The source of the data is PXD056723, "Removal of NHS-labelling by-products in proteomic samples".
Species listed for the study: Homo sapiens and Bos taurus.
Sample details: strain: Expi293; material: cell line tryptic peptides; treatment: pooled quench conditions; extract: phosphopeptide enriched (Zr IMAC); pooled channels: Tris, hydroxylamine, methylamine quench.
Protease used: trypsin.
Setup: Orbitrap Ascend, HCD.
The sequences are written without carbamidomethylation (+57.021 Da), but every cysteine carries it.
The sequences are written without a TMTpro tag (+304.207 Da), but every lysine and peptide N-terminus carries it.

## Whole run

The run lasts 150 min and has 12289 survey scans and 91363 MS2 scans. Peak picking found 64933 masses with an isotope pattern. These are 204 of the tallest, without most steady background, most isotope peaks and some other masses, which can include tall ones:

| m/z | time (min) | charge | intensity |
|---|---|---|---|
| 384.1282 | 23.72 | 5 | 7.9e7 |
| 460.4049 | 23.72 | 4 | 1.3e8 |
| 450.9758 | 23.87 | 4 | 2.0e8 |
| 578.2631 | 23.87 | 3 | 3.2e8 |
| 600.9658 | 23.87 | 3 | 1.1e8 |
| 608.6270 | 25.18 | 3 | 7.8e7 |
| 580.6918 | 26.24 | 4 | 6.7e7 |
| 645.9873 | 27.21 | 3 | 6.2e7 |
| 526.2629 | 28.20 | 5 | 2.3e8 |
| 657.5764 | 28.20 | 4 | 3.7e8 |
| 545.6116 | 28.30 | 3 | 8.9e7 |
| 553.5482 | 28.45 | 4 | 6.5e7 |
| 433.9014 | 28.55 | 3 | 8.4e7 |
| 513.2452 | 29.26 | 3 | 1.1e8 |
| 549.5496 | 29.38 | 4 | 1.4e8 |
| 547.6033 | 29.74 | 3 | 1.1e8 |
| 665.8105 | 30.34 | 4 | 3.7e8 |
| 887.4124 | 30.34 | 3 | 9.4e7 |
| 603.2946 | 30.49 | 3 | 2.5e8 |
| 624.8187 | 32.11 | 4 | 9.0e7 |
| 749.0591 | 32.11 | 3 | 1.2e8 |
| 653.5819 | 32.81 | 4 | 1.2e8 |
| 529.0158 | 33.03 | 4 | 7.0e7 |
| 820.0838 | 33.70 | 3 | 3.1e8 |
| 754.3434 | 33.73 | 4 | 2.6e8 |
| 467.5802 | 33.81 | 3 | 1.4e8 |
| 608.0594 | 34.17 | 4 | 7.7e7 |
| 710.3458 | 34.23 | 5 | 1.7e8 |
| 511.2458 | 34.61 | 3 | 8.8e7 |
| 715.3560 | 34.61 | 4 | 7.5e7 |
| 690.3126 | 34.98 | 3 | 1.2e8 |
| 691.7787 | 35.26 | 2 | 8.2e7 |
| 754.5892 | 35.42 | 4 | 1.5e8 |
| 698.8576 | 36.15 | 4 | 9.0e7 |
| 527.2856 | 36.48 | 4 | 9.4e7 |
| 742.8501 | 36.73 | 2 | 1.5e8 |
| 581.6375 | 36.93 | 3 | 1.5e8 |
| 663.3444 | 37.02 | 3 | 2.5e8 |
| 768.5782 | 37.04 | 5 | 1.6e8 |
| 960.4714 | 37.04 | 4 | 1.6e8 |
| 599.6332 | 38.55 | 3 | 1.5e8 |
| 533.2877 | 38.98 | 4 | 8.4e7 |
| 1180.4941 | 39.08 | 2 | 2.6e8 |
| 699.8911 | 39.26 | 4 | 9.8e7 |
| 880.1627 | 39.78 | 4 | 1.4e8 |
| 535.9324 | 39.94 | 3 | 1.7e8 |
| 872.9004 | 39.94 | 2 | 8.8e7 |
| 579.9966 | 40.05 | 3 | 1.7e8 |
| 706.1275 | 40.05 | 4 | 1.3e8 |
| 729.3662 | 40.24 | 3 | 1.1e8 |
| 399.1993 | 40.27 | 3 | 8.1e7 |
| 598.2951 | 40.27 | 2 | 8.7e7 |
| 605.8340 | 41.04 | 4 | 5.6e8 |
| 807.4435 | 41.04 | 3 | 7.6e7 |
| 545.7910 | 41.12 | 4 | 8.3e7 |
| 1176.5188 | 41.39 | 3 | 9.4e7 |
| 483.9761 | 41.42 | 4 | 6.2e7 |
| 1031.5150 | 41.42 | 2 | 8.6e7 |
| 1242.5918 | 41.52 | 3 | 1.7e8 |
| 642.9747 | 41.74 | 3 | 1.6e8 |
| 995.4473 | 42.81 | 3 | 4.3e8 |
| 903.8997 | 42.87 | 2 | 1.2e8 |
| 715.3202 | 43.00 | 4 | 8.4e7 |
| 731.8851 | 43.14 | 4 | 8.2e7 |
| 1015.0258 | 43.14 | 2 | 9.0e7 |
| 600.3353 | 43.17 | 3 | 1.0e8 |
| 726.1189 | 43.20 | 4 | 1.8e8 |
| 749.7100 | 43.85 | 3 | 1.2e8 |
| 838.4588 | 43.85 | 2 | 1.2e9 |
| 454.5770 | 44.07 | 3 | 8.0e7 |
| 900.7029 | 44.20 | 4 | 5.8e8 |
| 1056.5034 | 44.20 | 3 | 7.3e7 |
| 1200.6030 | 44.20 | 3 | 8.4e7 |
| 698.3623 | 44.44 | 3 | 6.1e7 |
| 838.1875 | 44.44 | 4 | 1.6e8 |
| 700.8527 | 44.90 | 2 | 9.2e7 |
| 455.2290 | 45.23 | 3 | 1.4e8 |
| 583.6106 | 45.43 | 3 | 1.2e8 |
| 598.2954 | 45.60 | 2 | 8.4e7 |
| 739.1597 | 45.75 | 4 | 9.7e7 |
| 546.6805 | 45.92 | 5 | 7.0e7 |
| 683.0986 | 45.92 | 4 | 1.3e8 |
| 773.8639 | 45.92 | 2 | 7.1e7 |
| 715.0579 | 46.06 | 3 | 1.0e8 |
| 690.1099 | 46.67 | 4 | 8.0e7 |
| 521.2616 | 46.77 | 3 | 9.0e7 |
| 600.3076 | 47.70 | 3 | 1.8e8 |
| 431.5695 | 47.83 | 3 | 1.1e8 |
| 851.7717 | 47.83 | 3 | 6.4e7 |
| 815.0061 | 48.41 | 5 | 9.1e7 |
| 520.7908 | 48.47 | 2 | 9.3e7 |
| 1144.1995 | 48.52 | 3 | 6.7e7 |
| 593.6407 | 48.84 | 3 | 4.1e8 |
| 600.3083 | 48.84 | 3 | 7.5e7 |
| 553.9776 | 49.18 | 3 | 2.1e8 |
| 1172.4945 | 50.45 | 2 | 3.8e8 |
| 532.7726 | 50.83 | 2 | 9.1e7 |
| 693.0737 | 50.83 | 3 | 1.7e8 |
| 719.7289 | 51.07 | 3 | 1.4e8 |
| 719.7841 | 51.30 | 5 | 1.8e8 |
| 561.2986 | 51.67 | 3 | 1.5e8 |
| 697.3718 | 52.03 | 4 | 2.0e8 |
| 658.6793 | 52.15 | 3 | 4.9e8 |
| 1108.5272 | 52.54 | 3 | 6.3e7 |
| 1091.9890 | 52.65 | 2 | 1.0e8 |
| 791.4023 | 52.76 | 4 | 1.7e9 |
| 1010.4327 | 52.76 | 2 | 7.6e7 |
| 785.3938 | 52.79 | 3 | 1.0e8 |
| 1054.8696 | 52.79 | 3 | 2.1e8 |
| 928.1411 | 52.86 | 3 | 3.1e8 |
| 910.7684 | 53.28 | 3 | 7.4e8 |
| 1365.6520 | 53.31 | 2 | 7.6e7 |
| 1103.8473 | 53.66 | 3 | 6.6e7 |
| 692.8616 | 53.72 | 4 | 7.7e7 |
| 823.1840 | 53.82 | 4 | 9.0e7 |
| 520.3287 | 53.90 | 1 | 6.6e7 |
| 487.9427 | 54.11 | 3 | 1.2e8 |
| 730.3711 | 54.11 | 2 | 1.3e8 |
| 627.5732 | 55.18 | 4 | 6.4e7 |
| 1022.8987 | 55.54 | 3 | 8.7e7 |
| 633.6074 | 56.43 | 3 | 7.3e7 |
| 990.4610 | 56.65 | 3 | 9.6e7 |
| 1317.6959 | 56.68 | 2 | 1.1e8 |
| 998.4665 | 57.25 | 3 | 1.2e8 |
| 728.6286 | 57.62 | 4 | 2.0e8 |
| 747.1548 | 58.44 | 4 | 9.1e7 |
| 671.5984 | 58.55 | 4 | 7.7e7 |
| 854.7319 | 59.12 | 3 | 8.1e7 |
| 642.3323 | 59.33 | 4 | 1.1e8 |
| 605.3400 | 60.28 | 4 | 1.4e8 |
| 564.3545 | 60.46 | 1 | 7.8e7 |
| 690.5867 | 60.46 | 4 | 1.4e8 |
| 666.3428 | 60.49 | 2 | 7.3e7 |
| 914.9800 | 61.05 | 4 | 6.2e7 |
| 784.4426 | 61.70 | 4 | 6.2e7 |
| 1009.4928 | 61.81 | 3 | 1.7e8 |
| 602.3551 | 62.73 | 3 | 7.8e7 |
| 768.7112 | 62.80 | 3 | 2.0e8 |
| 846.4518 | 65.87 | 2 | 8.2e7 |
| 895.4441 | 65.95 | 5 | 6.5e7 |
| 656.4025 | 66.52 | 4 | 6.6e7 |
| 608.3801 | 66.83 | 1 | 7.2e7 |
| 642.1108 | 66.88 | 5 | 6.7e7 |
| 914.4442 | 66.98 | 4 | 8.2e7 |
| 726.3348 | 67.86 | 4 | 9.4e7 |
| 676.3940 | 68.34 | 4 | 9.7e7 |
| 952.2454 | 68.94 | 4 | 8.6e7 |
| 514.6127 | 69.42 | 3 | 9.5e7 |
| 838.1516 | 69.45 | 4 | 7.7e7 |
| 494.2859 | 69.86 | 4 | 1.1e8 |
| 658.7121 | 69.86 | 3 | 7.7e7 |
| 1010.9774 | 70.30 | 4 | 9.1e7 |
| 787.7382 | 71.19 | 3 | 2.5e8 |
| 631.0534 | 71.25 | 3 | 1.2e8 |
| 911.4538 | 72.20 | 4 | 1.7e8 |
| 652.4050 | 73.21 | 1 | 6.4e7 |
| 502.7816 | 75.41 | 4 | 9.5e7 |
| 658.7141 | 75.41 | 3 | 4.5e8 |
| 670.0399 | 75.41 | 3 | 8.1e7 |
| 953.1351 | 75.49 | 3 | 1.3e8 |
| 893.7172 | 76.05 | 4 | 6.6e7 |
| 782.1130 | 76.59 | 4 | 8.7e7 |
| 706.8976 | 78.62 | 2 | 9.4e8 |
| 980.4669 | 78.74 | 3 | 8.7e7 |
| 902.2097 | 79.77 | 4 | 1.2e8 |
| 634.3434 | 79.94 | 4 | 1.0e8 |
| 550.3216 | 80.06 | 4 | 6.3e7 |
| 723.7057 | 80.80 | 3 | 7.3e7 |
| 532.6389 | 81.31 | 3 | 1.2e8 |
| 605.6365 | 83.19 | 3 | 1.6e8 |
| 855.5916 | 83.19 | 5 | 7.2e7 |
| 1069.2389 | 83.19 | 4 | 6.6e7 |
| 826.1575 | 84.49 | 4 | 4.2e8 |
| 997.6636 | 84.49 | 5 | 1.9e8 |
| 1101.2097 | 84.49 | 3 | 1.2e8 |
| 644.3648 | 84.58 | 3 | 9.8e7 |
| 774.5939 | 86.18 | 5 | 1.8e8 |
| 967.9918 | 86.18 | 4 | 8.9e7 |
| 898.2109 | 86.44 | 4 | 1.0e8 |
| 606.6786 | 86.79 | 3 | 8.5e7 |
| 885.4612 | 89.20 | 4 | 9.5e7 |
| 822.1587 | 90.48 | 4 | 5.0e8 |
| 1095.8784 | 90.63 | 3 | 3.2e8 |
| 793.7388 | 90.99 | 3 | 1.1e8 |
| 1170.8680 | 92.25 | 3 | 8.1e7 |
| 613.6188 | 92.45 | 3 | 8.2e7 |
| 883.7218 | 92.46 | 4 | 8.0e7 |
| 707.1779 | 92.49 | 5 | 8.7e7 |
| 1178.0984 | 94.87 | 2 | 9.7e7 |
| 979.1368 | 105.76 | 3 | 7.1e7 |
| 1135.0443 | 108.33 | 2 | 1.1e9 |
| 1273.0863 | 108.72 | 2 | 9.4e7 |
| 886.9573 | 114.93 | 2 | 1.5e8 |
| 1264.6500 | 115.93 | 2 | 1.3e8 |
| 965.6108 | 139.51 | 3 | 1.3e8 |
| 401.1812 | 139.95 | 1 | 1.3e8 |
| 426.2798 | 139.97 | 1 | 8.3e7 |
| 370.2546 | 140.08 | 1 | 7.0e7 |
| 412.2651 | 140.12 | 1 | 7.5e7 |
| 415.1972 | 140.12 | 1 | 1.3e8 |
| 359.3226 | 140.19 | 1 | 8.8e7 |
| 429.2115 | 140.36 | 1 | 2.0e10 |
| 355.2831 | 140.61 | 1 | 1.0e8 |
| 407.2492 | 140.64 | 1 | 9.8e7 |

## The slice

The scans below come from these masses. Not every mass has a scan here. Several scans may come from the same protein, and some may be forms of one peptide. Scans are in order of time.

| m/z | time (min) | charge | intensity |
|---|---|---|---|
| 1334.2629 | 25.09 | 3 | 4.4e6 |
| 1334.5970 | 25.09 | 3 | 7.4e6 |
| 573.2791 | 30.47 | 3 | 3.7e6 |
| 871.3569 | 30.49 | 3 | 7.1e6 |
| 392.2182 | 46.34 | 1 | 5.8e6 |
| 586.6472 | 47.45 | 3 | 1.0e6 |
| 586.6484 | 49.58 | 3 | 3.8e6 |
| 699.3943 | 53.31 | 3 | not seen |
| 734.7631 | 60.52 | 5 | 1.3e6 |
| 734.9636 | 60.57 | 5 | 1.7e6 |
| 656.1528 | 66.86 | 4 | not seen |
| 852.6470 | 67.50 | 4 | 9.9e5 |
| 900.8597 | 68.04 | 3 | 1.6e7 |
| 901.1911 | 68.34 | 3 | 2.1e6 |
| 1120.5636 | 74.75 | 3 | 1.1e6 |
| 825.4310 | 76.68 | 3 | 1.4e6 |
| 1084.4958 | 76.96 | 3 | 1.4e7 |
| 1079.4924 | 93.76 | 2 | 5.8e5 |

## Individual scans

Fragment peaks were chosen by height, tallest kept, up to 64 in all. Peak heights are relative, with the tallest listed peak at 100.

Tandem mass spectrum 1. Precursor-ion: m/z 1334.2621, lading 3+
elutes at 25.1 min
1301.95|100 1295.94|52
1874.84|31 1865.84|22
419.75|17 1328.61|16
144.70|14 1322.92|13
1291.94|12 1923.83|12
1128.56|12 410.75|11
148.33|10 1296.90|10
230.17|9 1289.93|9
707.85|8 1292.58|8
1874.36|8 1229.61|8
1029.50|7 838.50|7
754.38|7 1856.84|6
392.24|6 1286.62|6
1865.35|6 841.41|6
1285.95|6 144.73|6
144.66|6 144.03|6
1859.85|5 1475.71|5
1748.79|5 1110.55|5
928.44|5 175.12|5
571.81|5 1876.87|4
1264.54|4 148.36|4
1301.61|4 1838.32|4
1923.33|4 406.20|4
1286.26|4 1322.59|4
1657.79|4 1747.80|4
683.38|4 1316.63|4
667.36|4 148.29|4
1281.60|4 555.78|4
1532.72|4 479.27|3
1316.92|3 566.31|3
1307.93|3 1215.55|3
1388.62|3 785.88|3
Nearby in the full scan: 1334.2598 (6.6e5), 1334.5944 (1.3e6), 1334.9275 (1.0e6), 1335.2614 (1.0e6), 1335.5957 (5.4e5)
Labelled peaks: 175.12 y1, 406.20 y4, 838.50 y5, 419.75 y5 2+, 707.85 y11 2+, 392.24 b1, 479.27 b2, 566.31 b3, 667.36 b4, 754.38 b5, 841.41 b6, 928.44 b7, 1029.50 b8, 1128.56 b9, 1229.61 b10, 1316.63 b11, 1747.80 b16, 410.75 y5-H2O 2+, 785.88 y13-H3PO4 2+, 1657.79 y14-H3PO4, 1110.55 b9-H2O, 1301.61 parent-H3PO4 3+, 1748.79 b16 isotope
Putative peptide: SSSTSSSTVTSSAGSEQQNQSSS(+79.97)GSESTDKGSSR
Match confidence: less likely
Lower-ranked matches: SSSTSSSTVTSSAGSEQQNQSS(+79.97)SGSESTDKGSSR - less likely; SSSTSSSTVTSSAGSEQQNQSSSGSES(+79.97)TDKGSSR - less likely; SSSTSSSTVTSSAGSEQQNQSSSGS(+79.97)ESTDKGSSR - less likely
Localization is not certain.
From: RING1 and YY1-binding protein (RYBP, Q8N488)

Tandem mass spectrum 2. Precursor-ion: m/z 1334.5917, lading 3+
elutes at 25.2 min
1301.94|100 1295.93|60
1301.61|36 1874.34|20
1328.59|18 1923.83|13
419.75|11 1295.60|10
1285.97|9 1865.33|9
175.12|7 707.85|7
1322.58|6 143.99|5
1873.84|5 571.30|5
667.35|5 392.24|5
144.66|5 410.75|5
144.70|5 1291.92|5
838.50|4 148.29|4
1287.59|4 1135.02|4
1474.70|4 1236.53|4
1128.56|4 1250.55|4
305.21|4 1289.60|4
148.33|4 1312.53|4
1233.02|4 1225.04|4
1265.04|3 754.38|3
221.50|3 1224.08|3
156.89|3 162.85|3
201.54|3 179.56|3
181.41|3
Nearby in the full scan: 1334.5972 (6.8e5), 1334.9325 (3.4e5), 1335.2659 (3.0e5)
Labelled peaks: 175.12 y1, 838.50 y5, 419.75 y5 2+, 571.30 y8 2+, 707.85 y11 2+, 392.24 b1, 667.35 b4, 754.38 b5, 1128.56 b9, 1474.70 b13, 410.75 y5-H2O 2+, 1250.55 y22-H3PO4 2+, 1301.61 parent-H3PO4 3+, 1328.59 parent-NH3 3+, 305.21 whole tag
Putative peptide: SSSTSSSTVTSSAGSEQQNQSSS(+79.97)GSESTDKGSSR via the M+1 peak
Match confidence: less likely
Lower-ranked matches: SSSTSSSTVTSSAGSEQQNQS(+79.97)SSGSESTDKGSSR via the M+1 peak - less likely; SSSTSSSTVTSSAGS(+79.97)EQQNQSSSGSESTDKGSSR via the M+1 peak - less likely; SSSTSSSTVTSSAGSEQQNQSS(+79.97)SGSESTDKGSSR via the M+1 peak - less likely
Localization is not certain.
From: RING1 and YY1-binding protein (RYBP, Q8N488), if the peptide is right

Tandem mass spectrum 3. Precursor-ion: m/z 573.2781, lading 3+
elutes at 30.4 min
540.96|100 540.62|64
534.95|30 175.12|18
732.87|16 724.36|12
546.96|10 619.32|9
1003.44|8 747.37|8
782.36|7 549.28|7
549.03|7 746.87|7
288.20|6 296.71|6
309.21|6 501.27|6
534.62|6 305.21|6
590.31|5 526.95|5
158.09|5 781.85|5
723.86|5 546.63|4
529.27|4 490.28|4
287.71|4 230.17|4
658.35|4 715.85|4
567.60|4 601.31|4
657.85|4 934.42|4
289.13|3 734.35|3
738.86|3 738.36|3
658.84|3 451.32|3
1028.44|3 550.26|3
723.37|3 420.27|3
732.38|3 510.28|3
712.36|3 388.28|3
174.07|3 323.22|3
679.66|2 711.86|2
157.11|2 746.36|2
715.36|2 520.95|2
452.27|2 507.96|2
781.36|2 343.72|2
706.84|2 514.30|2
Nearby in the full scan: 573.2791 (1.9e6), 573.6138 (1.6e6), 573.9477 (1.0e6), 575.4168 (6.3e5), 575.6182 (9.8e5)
Labelled peaks: 175.12 y1, 490.28 y4, 619.32 y5, 734.35 y6, 934.42 y8, 309.21 b2 2+, 550.26 b6 2+, 706.84 b9 2+, 157.11 y1-H2O, 158.09 y1-NH3, 289.13 y2-NH3, 601.31 y5-H2O, 1003.44 y9-H3PO4, 343.72 b3-H3PO4 2+, 501.27 b6-H3PO4 2+, 657.85 b9-H3PO4 2+, 723.37 b10-H3PO4 2+, 540.62 parent-H3PO4 3+, 567.60 parent-NH3 3+, 305.21 whole tag, 540.96 parent-H3PO4 3+ isotope, 658.35 b9-H3PO4 2+ isotope
Putative peptide: RRS(+79.97)AEDELAMR
Match confidence: almost certain
Lower-ranked matches: none
From: Exosome complex component RRP4 (EXOSC2, Q13868)

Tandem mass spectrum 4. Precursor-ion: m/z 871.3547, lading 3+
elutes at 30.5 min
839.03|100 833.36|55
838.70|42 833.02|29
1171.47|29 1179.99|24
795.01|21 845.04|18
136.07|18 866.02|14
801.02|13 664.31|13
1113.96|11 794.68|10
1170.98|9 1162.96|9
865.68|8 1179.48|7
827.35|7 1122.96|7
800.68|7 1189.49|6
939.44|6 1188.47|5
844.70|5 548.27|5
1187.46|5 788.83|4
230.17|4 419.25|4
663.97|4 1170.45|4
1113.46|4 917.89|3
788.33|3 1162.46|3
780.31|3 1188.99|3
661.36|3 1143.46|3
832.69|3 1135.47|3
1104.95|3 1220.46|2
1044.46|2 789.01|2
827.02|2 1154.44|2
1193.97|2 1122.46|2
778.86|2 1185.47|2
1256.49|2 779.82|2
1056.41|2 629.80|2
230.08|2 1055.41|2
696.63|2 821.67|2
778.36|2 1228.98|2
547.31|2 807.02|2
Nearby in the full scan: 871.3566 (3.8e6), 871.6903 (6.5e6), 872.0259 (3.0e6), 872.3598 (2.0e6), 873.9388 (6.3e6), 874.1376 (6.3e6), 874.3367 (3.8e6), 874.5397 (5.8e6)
Labelled peaks: 1187.46 y10, 419.25 b1, 547.31 b2, 661.36 b4, 939.44 b6, 548.27 b7 2+, 629.80 b8 2+, 827.35 b12 2+, 230.08 y2-H2O, 1055.41 y8-H2O, 1256.49 y11-H3PO4, 788.33 y13-H3PO4 2+, 664.31 b9-H3PO4 2+, 778.36 b12-H3PO4 2+, 838.70 parent-H3PO4 3+, 865.68 parent-NH3 3+, 136.07 imm Y, 788.83 y13-H3PO4 2+ isotope, 839.03 parent-H3PO4 3+ isotope, 866.02 parent-NH3 3+ isotope, 1056.41 y8-H2O isotope, 1188.47 y10 isotope
Putative peptide: NQGGYDRYS(+79.97)GGNYRDNYDN
Match confidence: almost certain
Lower-ranked matches: none
From: RNA-binding protein 3 (RBM3, P98179)

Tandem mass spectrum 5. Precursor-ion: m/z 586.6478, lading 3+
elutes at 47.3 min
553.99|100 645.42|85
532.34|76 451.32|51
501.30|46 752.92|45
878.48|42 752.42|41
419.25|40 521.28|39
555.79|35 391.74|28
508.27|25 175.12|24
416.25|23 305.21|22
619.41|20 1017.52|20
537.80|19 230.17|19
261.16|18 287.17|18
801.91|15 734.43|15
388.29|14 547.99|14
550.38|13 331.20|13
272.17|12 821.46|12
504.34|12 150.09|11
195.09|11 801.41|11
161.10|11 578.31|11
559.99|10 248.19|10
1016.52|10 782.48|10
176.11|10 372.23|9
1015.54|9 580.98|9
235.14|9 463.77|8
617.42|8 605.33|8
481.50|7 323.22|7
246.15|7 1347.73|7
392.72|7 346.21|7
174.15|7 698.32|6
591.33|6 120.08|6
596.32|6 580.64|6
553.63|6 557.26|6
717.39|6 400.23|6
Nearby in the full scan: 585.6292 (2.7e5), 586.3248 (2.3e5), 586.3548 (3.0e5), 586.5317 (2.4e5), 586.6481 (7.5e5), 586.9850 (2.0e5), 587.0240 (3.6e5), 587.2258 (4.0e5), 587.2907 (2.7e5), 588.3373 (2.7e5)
Labelled peaks: 451.32 y1, 550.38 y2, 717.39 y3, 557.26 y7 2+, 419.25 b1, 532.34 b2, 645.42 b3, 782.48 b4, 391.74 b4 2+, 463.77 b6 2+, 521.28 b7 2+, 619.41 y3-H3PO4, 734.43 y4-H3PO4, 821.46 y5-H3PO4, 878.48 y6-H3PO4, 1015.54 y7-H3PO4, 508.27 y7-H3PO4 2+, 555.79 b8-H3PO4 2+, 605.33 b9-H3PO4 2+, 504.34 a2, 617.42 a3, 553.99 parent-H3PO4 3+, 580.64 parent-H2O 3+, 195.09 internal-HG, 305.21 whole tag, 580.98 parent-H2O 3+ isotope
Putative peptide: NIIHGSDS(+79.97)VK
Match confidence: almost certain
Lower-ranked matches: none
From: Isoform 3 of Nucleoside diphosphate kinase B (NME2, P22392-2) (or a close relative)

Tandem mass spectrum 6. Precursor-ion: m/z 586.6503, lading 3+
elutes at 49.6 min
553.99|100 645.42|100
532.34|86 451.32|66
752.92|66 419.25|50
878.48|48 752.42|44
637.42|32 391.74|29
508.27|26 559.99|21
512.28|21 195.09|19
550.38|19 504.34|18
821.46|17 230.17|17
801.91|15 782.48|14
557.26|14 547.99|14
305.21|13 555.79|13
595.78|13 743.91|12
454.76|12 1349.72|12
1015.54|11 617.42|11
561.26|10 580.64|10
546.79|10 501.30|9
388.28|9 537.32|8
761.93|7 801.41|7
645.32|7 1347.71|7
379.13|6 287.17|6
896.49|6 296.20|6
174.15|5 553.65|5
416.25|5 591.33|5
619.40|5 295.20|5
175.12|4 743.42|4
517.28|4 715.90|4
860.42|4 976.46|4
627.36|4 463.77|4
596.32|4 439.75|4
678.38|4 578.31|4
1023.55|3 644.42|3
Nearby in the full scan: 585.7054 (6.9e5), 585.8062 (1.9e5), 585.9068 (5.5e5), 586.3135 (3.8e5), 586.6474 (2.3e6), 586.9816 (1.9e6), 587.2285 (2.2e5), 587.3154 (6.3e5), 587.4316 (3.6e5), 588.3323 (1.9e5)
Same precursor as scan 5, but 2 min later. A modification may sit on another residue here, which would move the fragments between the two sites. Shared peaks include scan 5's b1, b2, b3, b4, b4 2+, y1, y2 and y7 2+.
Labelled peaks: 451.32 y1, 550.38 y2, 637.42 y3, 976.46 y6, 557.26 y7 2+, 419.25 b1, 532.34 b2, 645.42 b3, 782.48 b4, 391.74 b4 2+, 561.26 b7 2+, 619.40 y3-H2O, 821.46 y5-H3PO4, 878.48 y6-H3PO4, 439.75 y6-H3PO4 2+, 1015.54 y7-H3PO4, 508.27 y7-H3PO4 2+, 454.76 b6-H3PO4 2+, 1023.55 b7-H3PO4, 512.28 b7-H3PO4 2+, 555.79 b8-H3PO4 2+, 595.78 b8-H2O 2+, 504.34 a2, 617.42 a3, 553.99 parent-H3PO4 3+, 580.64 parent-H2O 3+, 195.09 internal-HG, 305.21 whole tag
Putative peptide: NIIHGS(+79.97)DSVK
Match confidence: almost certain
Lower-ranked matches: none
From: Isoform 3 of Nucleoside diphosphate kinase B (NME2, P22392-2) (or a close relative)

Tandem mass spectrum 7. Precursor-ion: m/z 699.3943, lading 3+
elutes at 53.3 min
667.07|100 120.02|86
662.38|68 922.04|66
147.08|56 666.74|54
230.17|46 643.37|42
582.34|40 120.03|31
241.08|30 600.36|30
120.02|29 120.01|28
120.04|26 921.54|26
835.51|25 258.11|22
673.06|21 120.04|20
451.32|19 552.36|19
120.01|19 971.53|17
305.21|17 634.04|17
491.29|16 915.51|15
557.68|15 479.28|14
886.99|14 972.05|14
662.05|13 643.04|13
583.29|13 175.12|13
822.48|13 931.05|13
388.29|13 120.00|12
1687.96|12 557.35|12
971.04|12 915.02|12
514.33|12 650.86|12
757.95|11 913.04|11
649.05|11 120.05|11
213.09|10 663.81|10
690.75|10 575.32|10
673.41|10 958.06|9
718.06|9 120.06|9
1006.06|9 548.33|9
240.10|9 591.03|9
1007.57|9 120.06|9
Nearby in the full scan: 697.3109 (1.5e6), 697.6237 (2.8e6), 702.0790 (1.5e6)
Labelled peaks: 451.32 y1, 552.36 y2, 835.51 y5, 491.29 b3 2+, 582.34 b5-H3PO4 2+, 666.74 parent-H3PO4 3+, 305.21 whole tag, 667.07 parent-H3PO4 3+ isotope
Putative peptide: DKEIS(+79.97)PSVTK
Match confidence: less likely
Lower-ranked matches: none
From: RING1 and YY1-binding protein (RYBP, Q8N488), if the peptide is right

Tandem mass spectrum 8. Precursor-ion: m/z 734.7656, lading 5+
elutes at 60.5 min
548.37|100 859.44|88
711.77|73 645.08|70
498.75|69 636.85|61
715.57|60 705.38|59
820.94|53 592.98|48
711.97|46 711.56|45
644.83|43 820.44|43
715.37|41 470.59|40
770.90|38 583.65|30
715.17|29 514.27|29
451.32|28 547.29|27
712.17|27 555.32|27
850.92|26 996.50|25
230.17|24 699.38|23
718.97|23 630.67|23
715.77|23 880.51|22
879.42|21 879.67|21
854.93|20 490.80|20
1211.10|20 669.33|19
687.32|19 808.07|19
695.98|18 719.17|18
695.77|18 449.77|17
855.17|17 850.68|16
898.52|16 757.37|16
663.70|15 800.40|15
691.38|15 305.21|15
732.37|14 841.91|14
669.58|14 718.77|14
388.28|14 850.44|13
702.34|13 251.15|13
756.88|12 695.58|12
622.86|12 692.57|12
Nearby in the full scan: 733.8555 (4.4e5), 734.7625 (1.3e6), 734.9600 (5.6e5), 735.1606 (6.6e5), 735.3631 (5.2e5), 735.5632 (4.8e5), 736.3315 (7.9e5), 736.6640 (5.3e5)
Labelled peaks: 451.32 y1, 548.37 y2, 715.37 y3, 996.50 y6, 498.75 y6 2+, 490.80 b3 2+, 555.32 b4 2+, 636.85 b5 2+, 705.38 b6 2+, 470.59 b6 3+, 770.90 b7 2+, 514.27 b7 3+, 820.44 b8 2+, 547.29 b8 3+, 592.98 b9 3+, 630.67 b10 3+, 663.70 b11 3+, 898.52 y6-H3PO4, 449.77 y6-H3PO4 2+, 841.91 y12-H3PO4 2+, 715.17 parent-H3PO4 5+, 251.15 internal-HL, 305.21 whole tag, 820.94 b8 2+ isotope
Putative peptide: KQDEYHMVHLVCTSRT(+79.97)PPSS(+79.97)PK
Match confidence: more likely than not
Lower-ranked matches: KQDEYHMVHLVCTS(+79.97)RTPPSS(+79.97)PK - less likely; KQDEYHMVHLVCTSRT(+79.97)PPS(+79.97)SPK - less likely; KQDEYHMVHLVCT(+79.97)SRTPPSS(+79.97)PK - less likely
Localization is not certain.
From: Homocysteine-responsive endoplasmic reticulum-resident ubiquitin-like domain member 2 protein (HERPUD2, Q9BSE4)

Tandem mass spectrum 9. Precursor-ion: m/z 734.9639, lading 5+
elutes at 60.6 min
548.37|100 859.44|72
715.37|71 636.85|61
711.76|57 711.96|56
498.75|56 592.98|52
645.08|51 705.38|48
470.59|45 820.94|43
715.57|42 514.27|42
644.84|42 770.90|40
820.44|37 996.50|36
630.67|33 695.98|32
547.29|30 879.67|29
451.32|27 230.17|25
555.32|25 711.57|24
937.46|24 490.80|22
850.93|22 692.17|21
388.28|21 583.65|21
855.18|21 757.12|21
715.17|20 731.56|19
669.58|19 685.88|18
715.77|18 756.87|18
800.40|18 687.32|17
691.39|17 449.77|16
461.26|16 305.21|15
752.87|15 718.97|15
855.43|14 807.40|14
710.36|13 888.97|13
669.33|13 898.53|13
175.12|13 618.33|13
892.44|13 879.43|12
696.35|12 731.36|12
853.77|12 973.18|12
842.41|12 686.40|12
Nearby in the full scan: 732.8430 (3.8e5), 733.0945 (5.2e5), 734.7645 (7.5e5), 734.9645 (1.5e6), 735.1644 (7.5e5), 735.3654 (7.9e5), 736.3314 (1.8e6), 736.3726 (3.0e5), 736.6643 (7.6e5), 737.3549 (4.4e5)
Labelled peaks: 451.32 y1, 548.37 y2, 715.37 y3, 996.50 y6, 498.75 y6 2+, 490.80 b3 2+, 555.32 b4 2+, 636.85 b5 2+, 705.38 b6 2+, 470.59 b6 3+, 770.90 b7 2+, 514.27 b7 3+, 820.44 b8 2+, 547.29 b8 3+, 888.97 b9 2+, 592.98 b9 3+, 630.67 b10 3+, 898.53 y6-H3PO4, 449.77 y6-H3PO4 2+, 618.33 y8-H3PO4 2+, 715.17 parent-H3PO4 5+, 731.36 parent-NH3 5+, 305.21 whole tag, 731.56 parent-NH3 5+ isotope, 820.94 b8 2+ isotope
Putative peptide: KQDEYHMVHLVCTSRT(+79.97)PPSS(+79.97)PK via the M+1 peak
Match confidence: more likely than not
Lower-ranked matches: KQDEYHMVHLVCTS(+79.97)RTPPSS(+79.97)PK via the M+1 peak - less likely; KQDEYHMVHLVCTSRT(+79.97)PPS(+79.97)SPK via the M+1 peak - less likely; KQDEYHMVHLVCT(+79.97)SRTPPSS(+79.97)PK via the M+1 peak - less likely
Localization is not certain.
From: Homocysteine-responsive endoplasmic reticulum-resident ubiquitin-like domain member 2 protein (HERPUD2, Q9BSE4)

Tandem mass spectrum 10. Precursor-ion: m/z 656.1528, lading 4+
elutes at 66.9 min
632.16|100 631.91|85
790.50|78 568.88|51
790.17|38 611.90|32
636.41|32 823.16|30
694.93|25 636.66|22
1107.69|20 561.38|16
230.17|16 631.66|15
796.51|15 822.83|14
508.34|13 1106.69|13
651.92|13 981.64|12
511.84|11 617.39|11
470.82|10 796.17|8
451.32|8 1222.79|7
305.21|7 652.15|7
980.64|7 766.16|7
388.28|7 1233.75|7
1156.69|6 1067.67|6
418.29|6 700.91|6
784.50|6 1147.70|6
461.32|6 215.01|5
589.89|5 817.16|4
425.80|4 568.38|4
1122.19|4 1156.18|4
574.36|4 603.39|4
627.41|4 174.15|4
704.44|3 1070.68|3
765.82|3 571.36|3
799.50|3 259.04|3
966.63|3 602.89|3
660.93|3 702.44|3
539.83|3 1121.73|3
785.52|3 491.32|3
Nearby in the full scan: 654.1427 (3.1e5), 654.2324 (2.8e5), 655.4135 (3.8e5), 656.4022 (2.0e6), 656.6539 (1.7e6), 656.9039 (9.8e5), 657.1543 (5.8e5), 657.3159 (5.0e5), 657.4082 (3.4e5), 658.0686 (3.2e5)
Labelled peaks: 451.32 y1, 1106.69 y7, 418.29 b1, 425.80 b2 2+, 561.38 b5 2+, 1222.79 b6, 611.90 b6 2+, 602.89 b6-H2O 2+, 305.21 whole tag, 603.39 b6-H2O 2+ isotope, 1107.69 y7 isotope
Putative peptide: IKTLGTGSFGRVMLVK via the M+2 peak
Match confidence: about even
Lower-ranked matches: none
From: cAMP-dependent protein kinase catalytic subunit alpha (PRKACA, P17612), if the peptide is right

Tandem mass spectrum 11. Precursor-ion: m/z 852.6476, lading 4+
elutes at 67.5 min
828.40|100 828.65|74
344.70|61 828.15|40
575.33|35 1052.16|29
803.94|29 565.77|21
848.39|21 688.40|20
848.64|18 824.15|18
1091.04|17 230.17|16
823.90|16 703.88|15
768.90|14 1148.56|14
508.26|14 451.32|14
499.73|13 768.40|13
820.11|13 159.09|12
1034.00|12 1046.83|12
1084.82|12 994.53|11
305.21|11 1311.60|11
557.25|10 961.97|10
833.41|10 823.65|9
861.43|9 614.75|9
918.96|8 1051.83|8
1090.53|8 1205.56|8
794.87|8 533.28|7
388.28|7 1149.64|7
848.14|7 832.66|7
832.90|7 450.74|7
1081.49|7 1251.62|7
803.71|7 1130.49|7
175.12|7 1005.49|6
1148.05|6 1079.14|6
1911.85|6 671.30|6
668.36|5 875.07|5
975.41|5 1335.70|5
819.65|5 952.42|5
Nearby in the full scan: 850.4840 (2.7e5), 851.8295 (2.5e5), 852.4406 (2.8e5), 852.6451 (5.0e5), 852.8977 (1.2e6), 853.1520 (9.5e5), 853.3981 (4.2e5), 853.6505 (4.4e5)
Labelled peaks: 451.32 y1, 1149.64 y7, 575.33 y7 2+, 1335.70 y9, 668.36 y9 2+, 703.88 y10 2+, 768.40 y11 2+, 861.43 y12 2+, 961.97 y14 2+, 1005.49 y15 2+, 1034.00 y16 2+, 1090.53 y17 2+, 1148.05 y18 2+, 1205.56 y19 2+, 1311.60 y21 2+, 499.73 b6 2+, 557.25 b7 2+, 614.75 b8 2+, 671.30 b9 2+, 688.40 b4-H3PO4, 344.70 b4-H3PO4 2+, 450.74 b6-H3PO4 2+, 508.26 b7-H3PO4 2+, 565.77 b8-H3PO4 2+, 794.87 b13-H3PO4 2+, 952.42 b15-H3PO4 2+, 828.15 parent-H3PO4 4+, 848.14 parent-H2O 4+, 848.39 parent-NH3 4+, 159.09 imm W, 305.21 whole tag, 768.90 y11 2+ isotope, 828.40 parent-H3PO4 4+ isotope, 828.65 parent-H3PO4 4+ 2nd isotope, 848.64 parent-NH3 4+ isotope, 1148.56 y18 2+ isotope
Putative peptide: RSAS(+79.97)PDDDLGSSNWEAADLGNEERK
Match confidence: highly likely
Lower-ranked matches: none
From: Small acidic protein (SMAP, O00193)

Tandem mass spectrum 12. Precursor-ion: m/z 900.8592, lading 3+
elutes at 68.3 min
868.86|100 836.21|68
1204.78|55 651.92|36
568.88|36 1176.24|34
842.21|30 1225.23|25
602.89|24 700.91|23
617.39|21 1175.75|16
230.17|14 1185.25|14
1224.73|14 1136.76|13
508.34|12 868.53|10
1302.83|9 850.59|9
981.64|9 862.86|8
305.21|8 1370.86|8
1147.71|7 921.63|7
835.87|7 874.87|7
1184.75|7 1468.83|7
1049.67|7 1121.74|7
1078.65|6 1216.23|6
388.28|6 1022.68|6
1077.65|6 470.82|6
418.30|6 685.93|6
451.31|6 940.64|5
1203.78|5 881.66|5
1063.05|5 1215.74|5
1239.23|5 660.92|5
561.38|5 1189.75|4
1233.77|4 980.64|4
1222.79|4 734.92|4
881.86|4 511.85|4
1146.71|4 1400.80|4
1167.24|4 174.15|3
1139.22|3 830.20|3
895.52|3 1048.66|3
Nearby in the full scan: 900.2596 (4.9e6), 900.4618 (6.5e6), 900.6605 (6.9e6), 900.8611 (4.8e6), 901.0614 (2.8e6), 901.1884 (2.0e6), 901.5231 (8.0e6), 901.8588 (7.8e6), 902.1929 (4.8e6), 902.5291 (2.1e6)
Labelled peaks: 451.31 y1, 1049.67 y6, 418.30 b1, 850.59 b2, 1121.74 b5, 561.38 b5 2+, 1222.79 b6, 1204.78 b6-H2O, 602.89 b6-H2O 2+, 305.21 whole tag
Putative peptide: IKTLGTGS(+79.97)FGRVMLVK via the M+1 peak
Match confidence: less likely
Lower-ranked matches: IKTLGT(+79.97)GSFGRVMLVK via the M+1 peak - less likely
Localization is not certain.
From: cAMP-dependent protein kinase catalytic subunit alpha (PRKACA, P17612), if the peptide is right

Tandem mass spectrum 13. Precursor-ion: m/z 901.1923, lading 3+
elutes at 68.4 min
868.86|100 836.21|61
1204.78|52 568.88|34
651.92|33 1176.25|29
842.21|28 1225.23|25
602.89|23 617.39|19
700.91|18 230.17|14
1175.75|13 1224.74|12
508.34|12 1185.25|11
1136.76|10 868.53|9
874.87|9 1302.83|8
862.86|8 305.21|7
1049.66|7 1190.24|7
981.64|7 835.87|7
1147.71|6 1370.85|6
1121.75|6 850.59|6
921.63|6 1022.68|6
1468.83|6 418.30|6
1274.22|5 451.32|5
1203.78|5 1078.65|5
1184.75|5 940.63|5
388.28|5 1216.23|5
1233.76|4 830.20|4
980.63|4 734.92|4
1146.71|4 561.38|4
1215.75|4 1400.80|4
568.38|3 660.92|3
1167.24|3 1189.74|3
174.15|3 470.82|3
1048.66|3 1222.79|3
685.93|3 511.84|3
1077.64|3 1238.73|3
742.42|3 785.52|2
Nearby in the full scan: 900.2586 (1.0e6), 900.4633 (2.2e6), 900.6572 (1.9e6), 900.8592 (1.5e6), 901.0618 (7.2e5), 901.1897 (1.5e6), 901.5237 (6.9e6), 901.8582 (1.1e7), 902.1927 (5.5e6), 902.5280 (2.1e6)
Labelled peaks: 451.32 y1, 418.30 b1, 850.59 b2, 1121.75 b5, 561.38 b5 2+, 1222.79 b6, 1204.78 b6-H2O, 602.89 b6-H2O 2+, 305.21 whole tag
Putative peptide: IKTLGTGS(+79.97)FGRVMLVK via the M+2 peak
Match confidence: about even
Lower-ranked matches: IKTLGT(+79.97)GSFGRVMLVK via the M+2 peak - less likely
Localization is not certain.
From: cAMP-dependent protein kinase catalytic subunit alpha (PRKACA, P17612), if the peptide is right

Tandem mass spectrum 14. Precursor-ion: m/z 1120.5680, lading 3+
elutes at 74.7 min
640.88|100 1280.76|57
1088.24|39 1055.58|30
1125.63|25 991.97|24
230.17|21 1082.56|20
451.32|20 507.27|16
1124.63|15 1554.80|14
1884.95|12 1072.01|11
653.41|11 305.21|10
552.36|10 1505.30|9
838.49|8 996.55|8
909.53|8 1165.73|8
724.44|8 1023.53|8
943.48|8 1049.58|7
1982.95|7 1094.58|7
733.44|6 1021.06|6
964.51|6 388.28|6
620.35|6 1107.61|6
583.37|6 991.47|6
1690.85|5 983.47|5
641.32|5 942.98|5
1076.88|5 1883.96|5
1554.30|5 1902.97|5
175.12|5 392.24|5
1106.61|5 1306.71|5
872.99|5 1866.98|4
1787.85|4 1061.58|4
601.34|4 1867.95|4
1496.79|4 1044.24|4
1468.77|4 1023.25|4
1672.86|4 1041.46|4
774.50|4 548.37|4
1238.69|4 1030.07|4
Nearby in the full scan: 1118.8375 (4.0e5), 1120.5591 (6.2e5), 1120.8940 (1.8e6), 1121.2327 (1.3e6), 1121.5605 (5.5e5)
Labelled peaks: 451.32 y1, 552.36 y2, 653.41 y3, 724.44 y4, 838.49 y5, 909.53 y6, 996.55 y7, 392.24 b1, 507.27 b2, 620.35 b3, 733.44 b4, 1165.73 b5, 583.37 b5 2+, 1280.76 b6, 640.88 b6 2+, 1306.71 y10-H3PO4, 991.47 y16-H3PO4 2+, 774.50 internal-DILK, 305.21 whole tag
Putative peptide: SDILKDPPS(+79.97)EANS(+79.97)IQSANATTK
Match confidence: highly likely
Lower-ranked matches: SDILKDPPS(+79.97)EANSIQS(+79.97)ANATTK - less likely
Localization is not certain.
From: RING1 and YY1-binding protein (RYBP, Q8N488)

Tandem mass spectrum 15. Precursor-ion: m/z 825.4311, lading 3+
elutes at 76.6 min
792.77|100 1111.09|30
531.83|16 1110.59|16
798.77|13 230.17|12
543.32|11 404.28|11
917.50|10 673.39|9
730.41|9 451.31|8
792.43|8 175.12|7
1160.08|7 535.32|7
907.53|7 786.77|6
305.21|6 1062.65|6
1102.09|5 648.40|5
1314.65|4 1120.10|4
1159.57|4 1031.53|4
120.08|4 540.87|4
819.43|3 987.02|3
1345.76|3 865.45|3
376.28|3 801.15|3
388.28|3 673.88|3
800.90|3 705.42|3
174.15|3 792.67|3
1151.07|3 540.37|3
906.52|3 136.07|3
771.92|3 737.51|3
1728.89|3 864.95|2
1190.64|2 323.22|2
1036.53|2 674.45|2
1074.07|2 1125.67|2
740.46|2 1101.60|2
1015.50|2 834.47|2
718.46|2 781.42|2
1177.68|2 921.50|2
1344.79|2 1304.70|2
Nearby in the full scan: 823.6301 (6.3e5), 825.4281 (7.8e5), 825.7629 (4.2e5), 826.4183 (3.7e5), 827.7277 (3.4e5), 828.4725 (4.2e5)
Labelled peaks: 175.12 y1, 543.32 y5, 1062.65 y7, 531.83 y7 2+, 1177.68 y8, 1345.76 y10, 673.39 y10 2+, 730.41 y11 2+, 404.28 b1, 535.32 b2, 648.40 b3, 705.42 b4, 834.47 b5, 771.92 y12-H3PO4 2+, 1728.89 y14-H3PO4, 864.95 y14-H3PO4 2+, 921.50 y15-H3PO4 2+, 987.02 y16-H3PO4 2+, 917.50 b6-H3PO4, 1031.53 b7-H3PO4, 1314.65 b10-H3PO4, 1101.60 b16-H3PO4 2+, 376.28 a1, 792.77 parent-H3PO4 3+, 819.43 parent-H2O 3+, 305.21 whole tag, 865.45 y14-H3PO4 2+ isotope
Putative peptide: VMLGET(+79.97)NPADSKPGTIR
Match confidence: almost certain
Lower-ranked matches: none
From: Isoform 3 of Nucleoside diphosphate kinase B (NME2, P22392-2) (or a close relative)

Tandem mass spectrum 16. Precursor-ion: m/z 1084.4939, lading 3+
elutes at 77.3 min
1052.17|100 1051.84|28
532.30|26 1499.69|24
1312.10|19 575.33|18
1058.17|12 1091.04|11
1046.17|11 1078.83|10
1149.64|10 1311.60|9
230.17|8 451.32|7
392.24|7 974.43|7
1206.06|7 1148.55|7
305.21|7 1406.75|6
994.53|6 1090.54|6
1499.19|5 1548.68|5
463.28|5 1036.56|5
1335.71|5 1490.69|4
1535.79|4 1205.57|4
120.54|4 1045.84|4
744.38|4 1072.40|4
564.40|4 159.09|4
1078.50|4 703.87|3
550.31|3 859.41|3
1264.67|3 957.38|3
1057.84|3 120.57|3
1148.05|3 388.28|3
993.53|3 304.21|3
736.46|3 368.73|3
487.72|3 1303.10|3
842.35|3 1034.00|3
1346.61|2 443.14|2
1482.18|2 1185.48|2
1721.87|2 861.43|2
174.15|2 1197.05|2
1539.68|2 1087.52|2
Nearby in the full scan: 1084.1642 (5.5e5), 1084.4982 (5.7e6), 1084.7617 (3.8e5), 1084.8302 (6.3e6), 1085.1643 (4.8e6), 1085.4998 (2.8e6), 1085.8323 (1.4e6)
Relative to scan 11, this peptide measures about 156.10 Da lighter. The peaks in common include that scan's y9, y10 2+, y12 2+, y16 2+, y17 2+, y18 2+, y19 2+ and y21 2+.
Labelled peaks: 451.32 y1, 304.21 y2 2+, 736.46 y3, 368.73 y3 2+, 1036.56 y6, 1149.64 y7, 575.33 y7 2+, 1264.67 y8, 1335.71 y9, 1406.75 y10, 703.87 y10 2+, 1535.79 y11, 1721.87 y12, 861.43 y12 2+, 1034.00 y16 2+, 1090.54 y17 2+, 1148.05 y18 2+, 1205.57 y19 2+, 1311.60 y21 2+, 392.24 b1, 463.28 b2, 842.35 b5, 957.38 b6, 1072.40 b7, 1185.48 b8, 1197.05 y19-NH3 2+, 1303.10 y21-NH3 2+, 532.30 b3-H3PO4, 744.38 b5-H3PO4, 859.41 b6-H3PO4, 974.43 b7-H3PO4, 1087.52 b8-H3PO4, 1051.84 parent-H3PO4 3+, 1078.50 parent-H2O 3+, 1078.83 parent-NH3 3+, 443.14 internal-PDDD, 159.09 imm W, 305.21 whole tag, 1052.17 parent-H3PO4 3+ isotope, 1091.04 y17 2+ isotope, 1148.55 y18 2+ isotope, 1206.06 y19 2+ isotope, 1312.10 y21 2+ isotope
Putative peptide: SAS(+79.97)PDDDLGSSNWEAADLGNEERK
Match confidence: almost certain
Lower-ranked matches: none
From: Small acidic protein (SMAP, O00193)

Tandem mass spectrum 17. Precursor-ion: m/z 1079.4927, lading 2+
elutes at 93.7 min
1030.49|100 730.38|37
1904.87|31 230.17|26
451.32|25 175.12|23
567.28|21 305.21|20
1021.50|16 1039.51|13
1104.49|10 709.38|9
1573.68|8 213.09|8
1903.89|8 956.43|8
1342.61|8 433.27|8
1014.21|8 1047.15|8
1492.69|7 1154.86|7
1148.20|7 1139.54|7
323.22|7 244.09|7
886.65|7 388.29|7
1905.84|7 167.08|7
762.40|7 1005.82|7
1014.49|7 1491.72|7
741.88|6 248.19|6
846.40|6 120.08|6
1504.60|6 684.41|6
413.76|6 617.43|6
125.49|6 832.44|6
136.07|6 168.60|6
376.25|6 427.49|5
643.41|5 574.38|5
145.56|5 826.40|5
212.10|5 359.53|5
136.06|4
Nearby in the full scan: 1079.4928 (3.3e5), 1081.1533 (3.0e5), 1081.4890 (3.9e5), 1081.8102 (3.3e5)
Labelled peaks: none made
Putative peptide: none found

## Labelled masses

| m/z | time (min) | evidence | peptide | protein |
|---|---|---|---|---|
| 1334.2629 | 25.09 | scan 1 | SSSTSSSTVTSSAGSEQQNQSSS(+79.97)GSESTDKGSSR (site uncertain) | RYBP |
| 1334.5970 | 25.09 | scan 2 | SSSTSSSTVTSSAGSEQQNQSSS(+79.97)GSESTDKGSSR via the M+1 peak (only a guess) | RYBP, if the peptide is right |
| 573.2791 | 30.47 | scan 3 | RRS(+79.97)AEDELAMR | EXOSC2 |
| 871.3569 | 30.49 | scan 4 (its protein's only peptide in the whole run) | NQGGYDRYS(+79.97)GGNYRDNYDN | RBM3 (rests on one peptide) |
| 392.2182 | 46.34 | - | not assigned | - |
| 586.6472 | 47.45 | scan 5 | NIIHGSDS(+79.97)VK | NME2 (or a close relative) |
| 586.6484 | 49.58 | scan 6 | NIIHGS(+79.97)DSVK | NME2 (or a close relative) |
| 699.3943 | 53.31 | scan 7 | DKEIS(+79.97)PSVTK (only a guess) | RYBP, if the peptide is right |
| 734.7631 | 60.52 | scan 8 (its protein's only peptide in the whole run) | KQDEYHMVHLVCTSRT(+79.97)PPSS(+79.97)PK (site uncertain) | HERPUD2 (rests on one peptide) |
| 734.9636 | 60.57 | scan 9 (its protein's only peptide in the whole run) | KQDEYHMVHLVCTSRT(+79.97)PPSS(+79.97)PK via the M+1 peak (site uncertain) | HERPUD2 (rests on one peptide) |
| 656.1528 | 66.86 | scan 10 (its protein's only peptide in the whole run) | IKTLGTGSFGRVMLVK via the M+2 peak (uncertain) | PRKACA, if the peptide is right (rests on one peptide) |
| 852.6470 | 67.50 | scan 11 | RSAS(+79.97)PDDDLGSSNWEAADLGNEERK | SMAP |
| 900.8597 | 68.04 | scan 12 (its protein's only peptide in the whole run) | IKTLGTGS(+79.97)FGRVMLVK via the M+1 peak (only a guess) | PRKACA, if the peptide is right (rests on one peptide) |
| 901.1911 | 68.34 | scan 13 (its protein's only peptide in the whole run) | IKTLGTGS(+79.97)FGRVMLVK via the M+2 peak (uncertain) | PRKACA, if the peptide is right (rests on one peptide) |
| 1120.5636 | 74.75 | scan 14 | SDILKDPPS(+79.97)EANS(+79.97)IQSANATTK (site uncertain) | RYBP |
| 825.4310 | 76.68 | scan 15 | VMLGET(+79.97)NPADSKPGTIR | NME2 (or a close relative) |
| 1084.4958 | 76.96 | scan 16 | SAS(+79.97)PDDDLGSSNWEAADLGNEERK | SMAP |
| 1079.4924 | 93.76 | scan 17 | not assigned | - |

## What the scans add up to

- Scans 1 and 14: 2 peptides of RING1 and YY1-binding protein (RYBP, Q8N488). These scans cover residues 115-136 and 179-212 of its 228 residues. Scans 2 and 7 may belong here too.
- Scans 5, 6 and 15: 2 peptides of Isoform 3 of Nucleoside diphosphate kinase B (NME2, P22392-2). These scans cover residues 89-105 and 230-239 of its 267 residues. Each could also come from a close relative.
- Scans 11 and 16: 2 peptides of Small acidic protein (SMAP, O00193). These scans cover residues 14-38 of its 183 residues.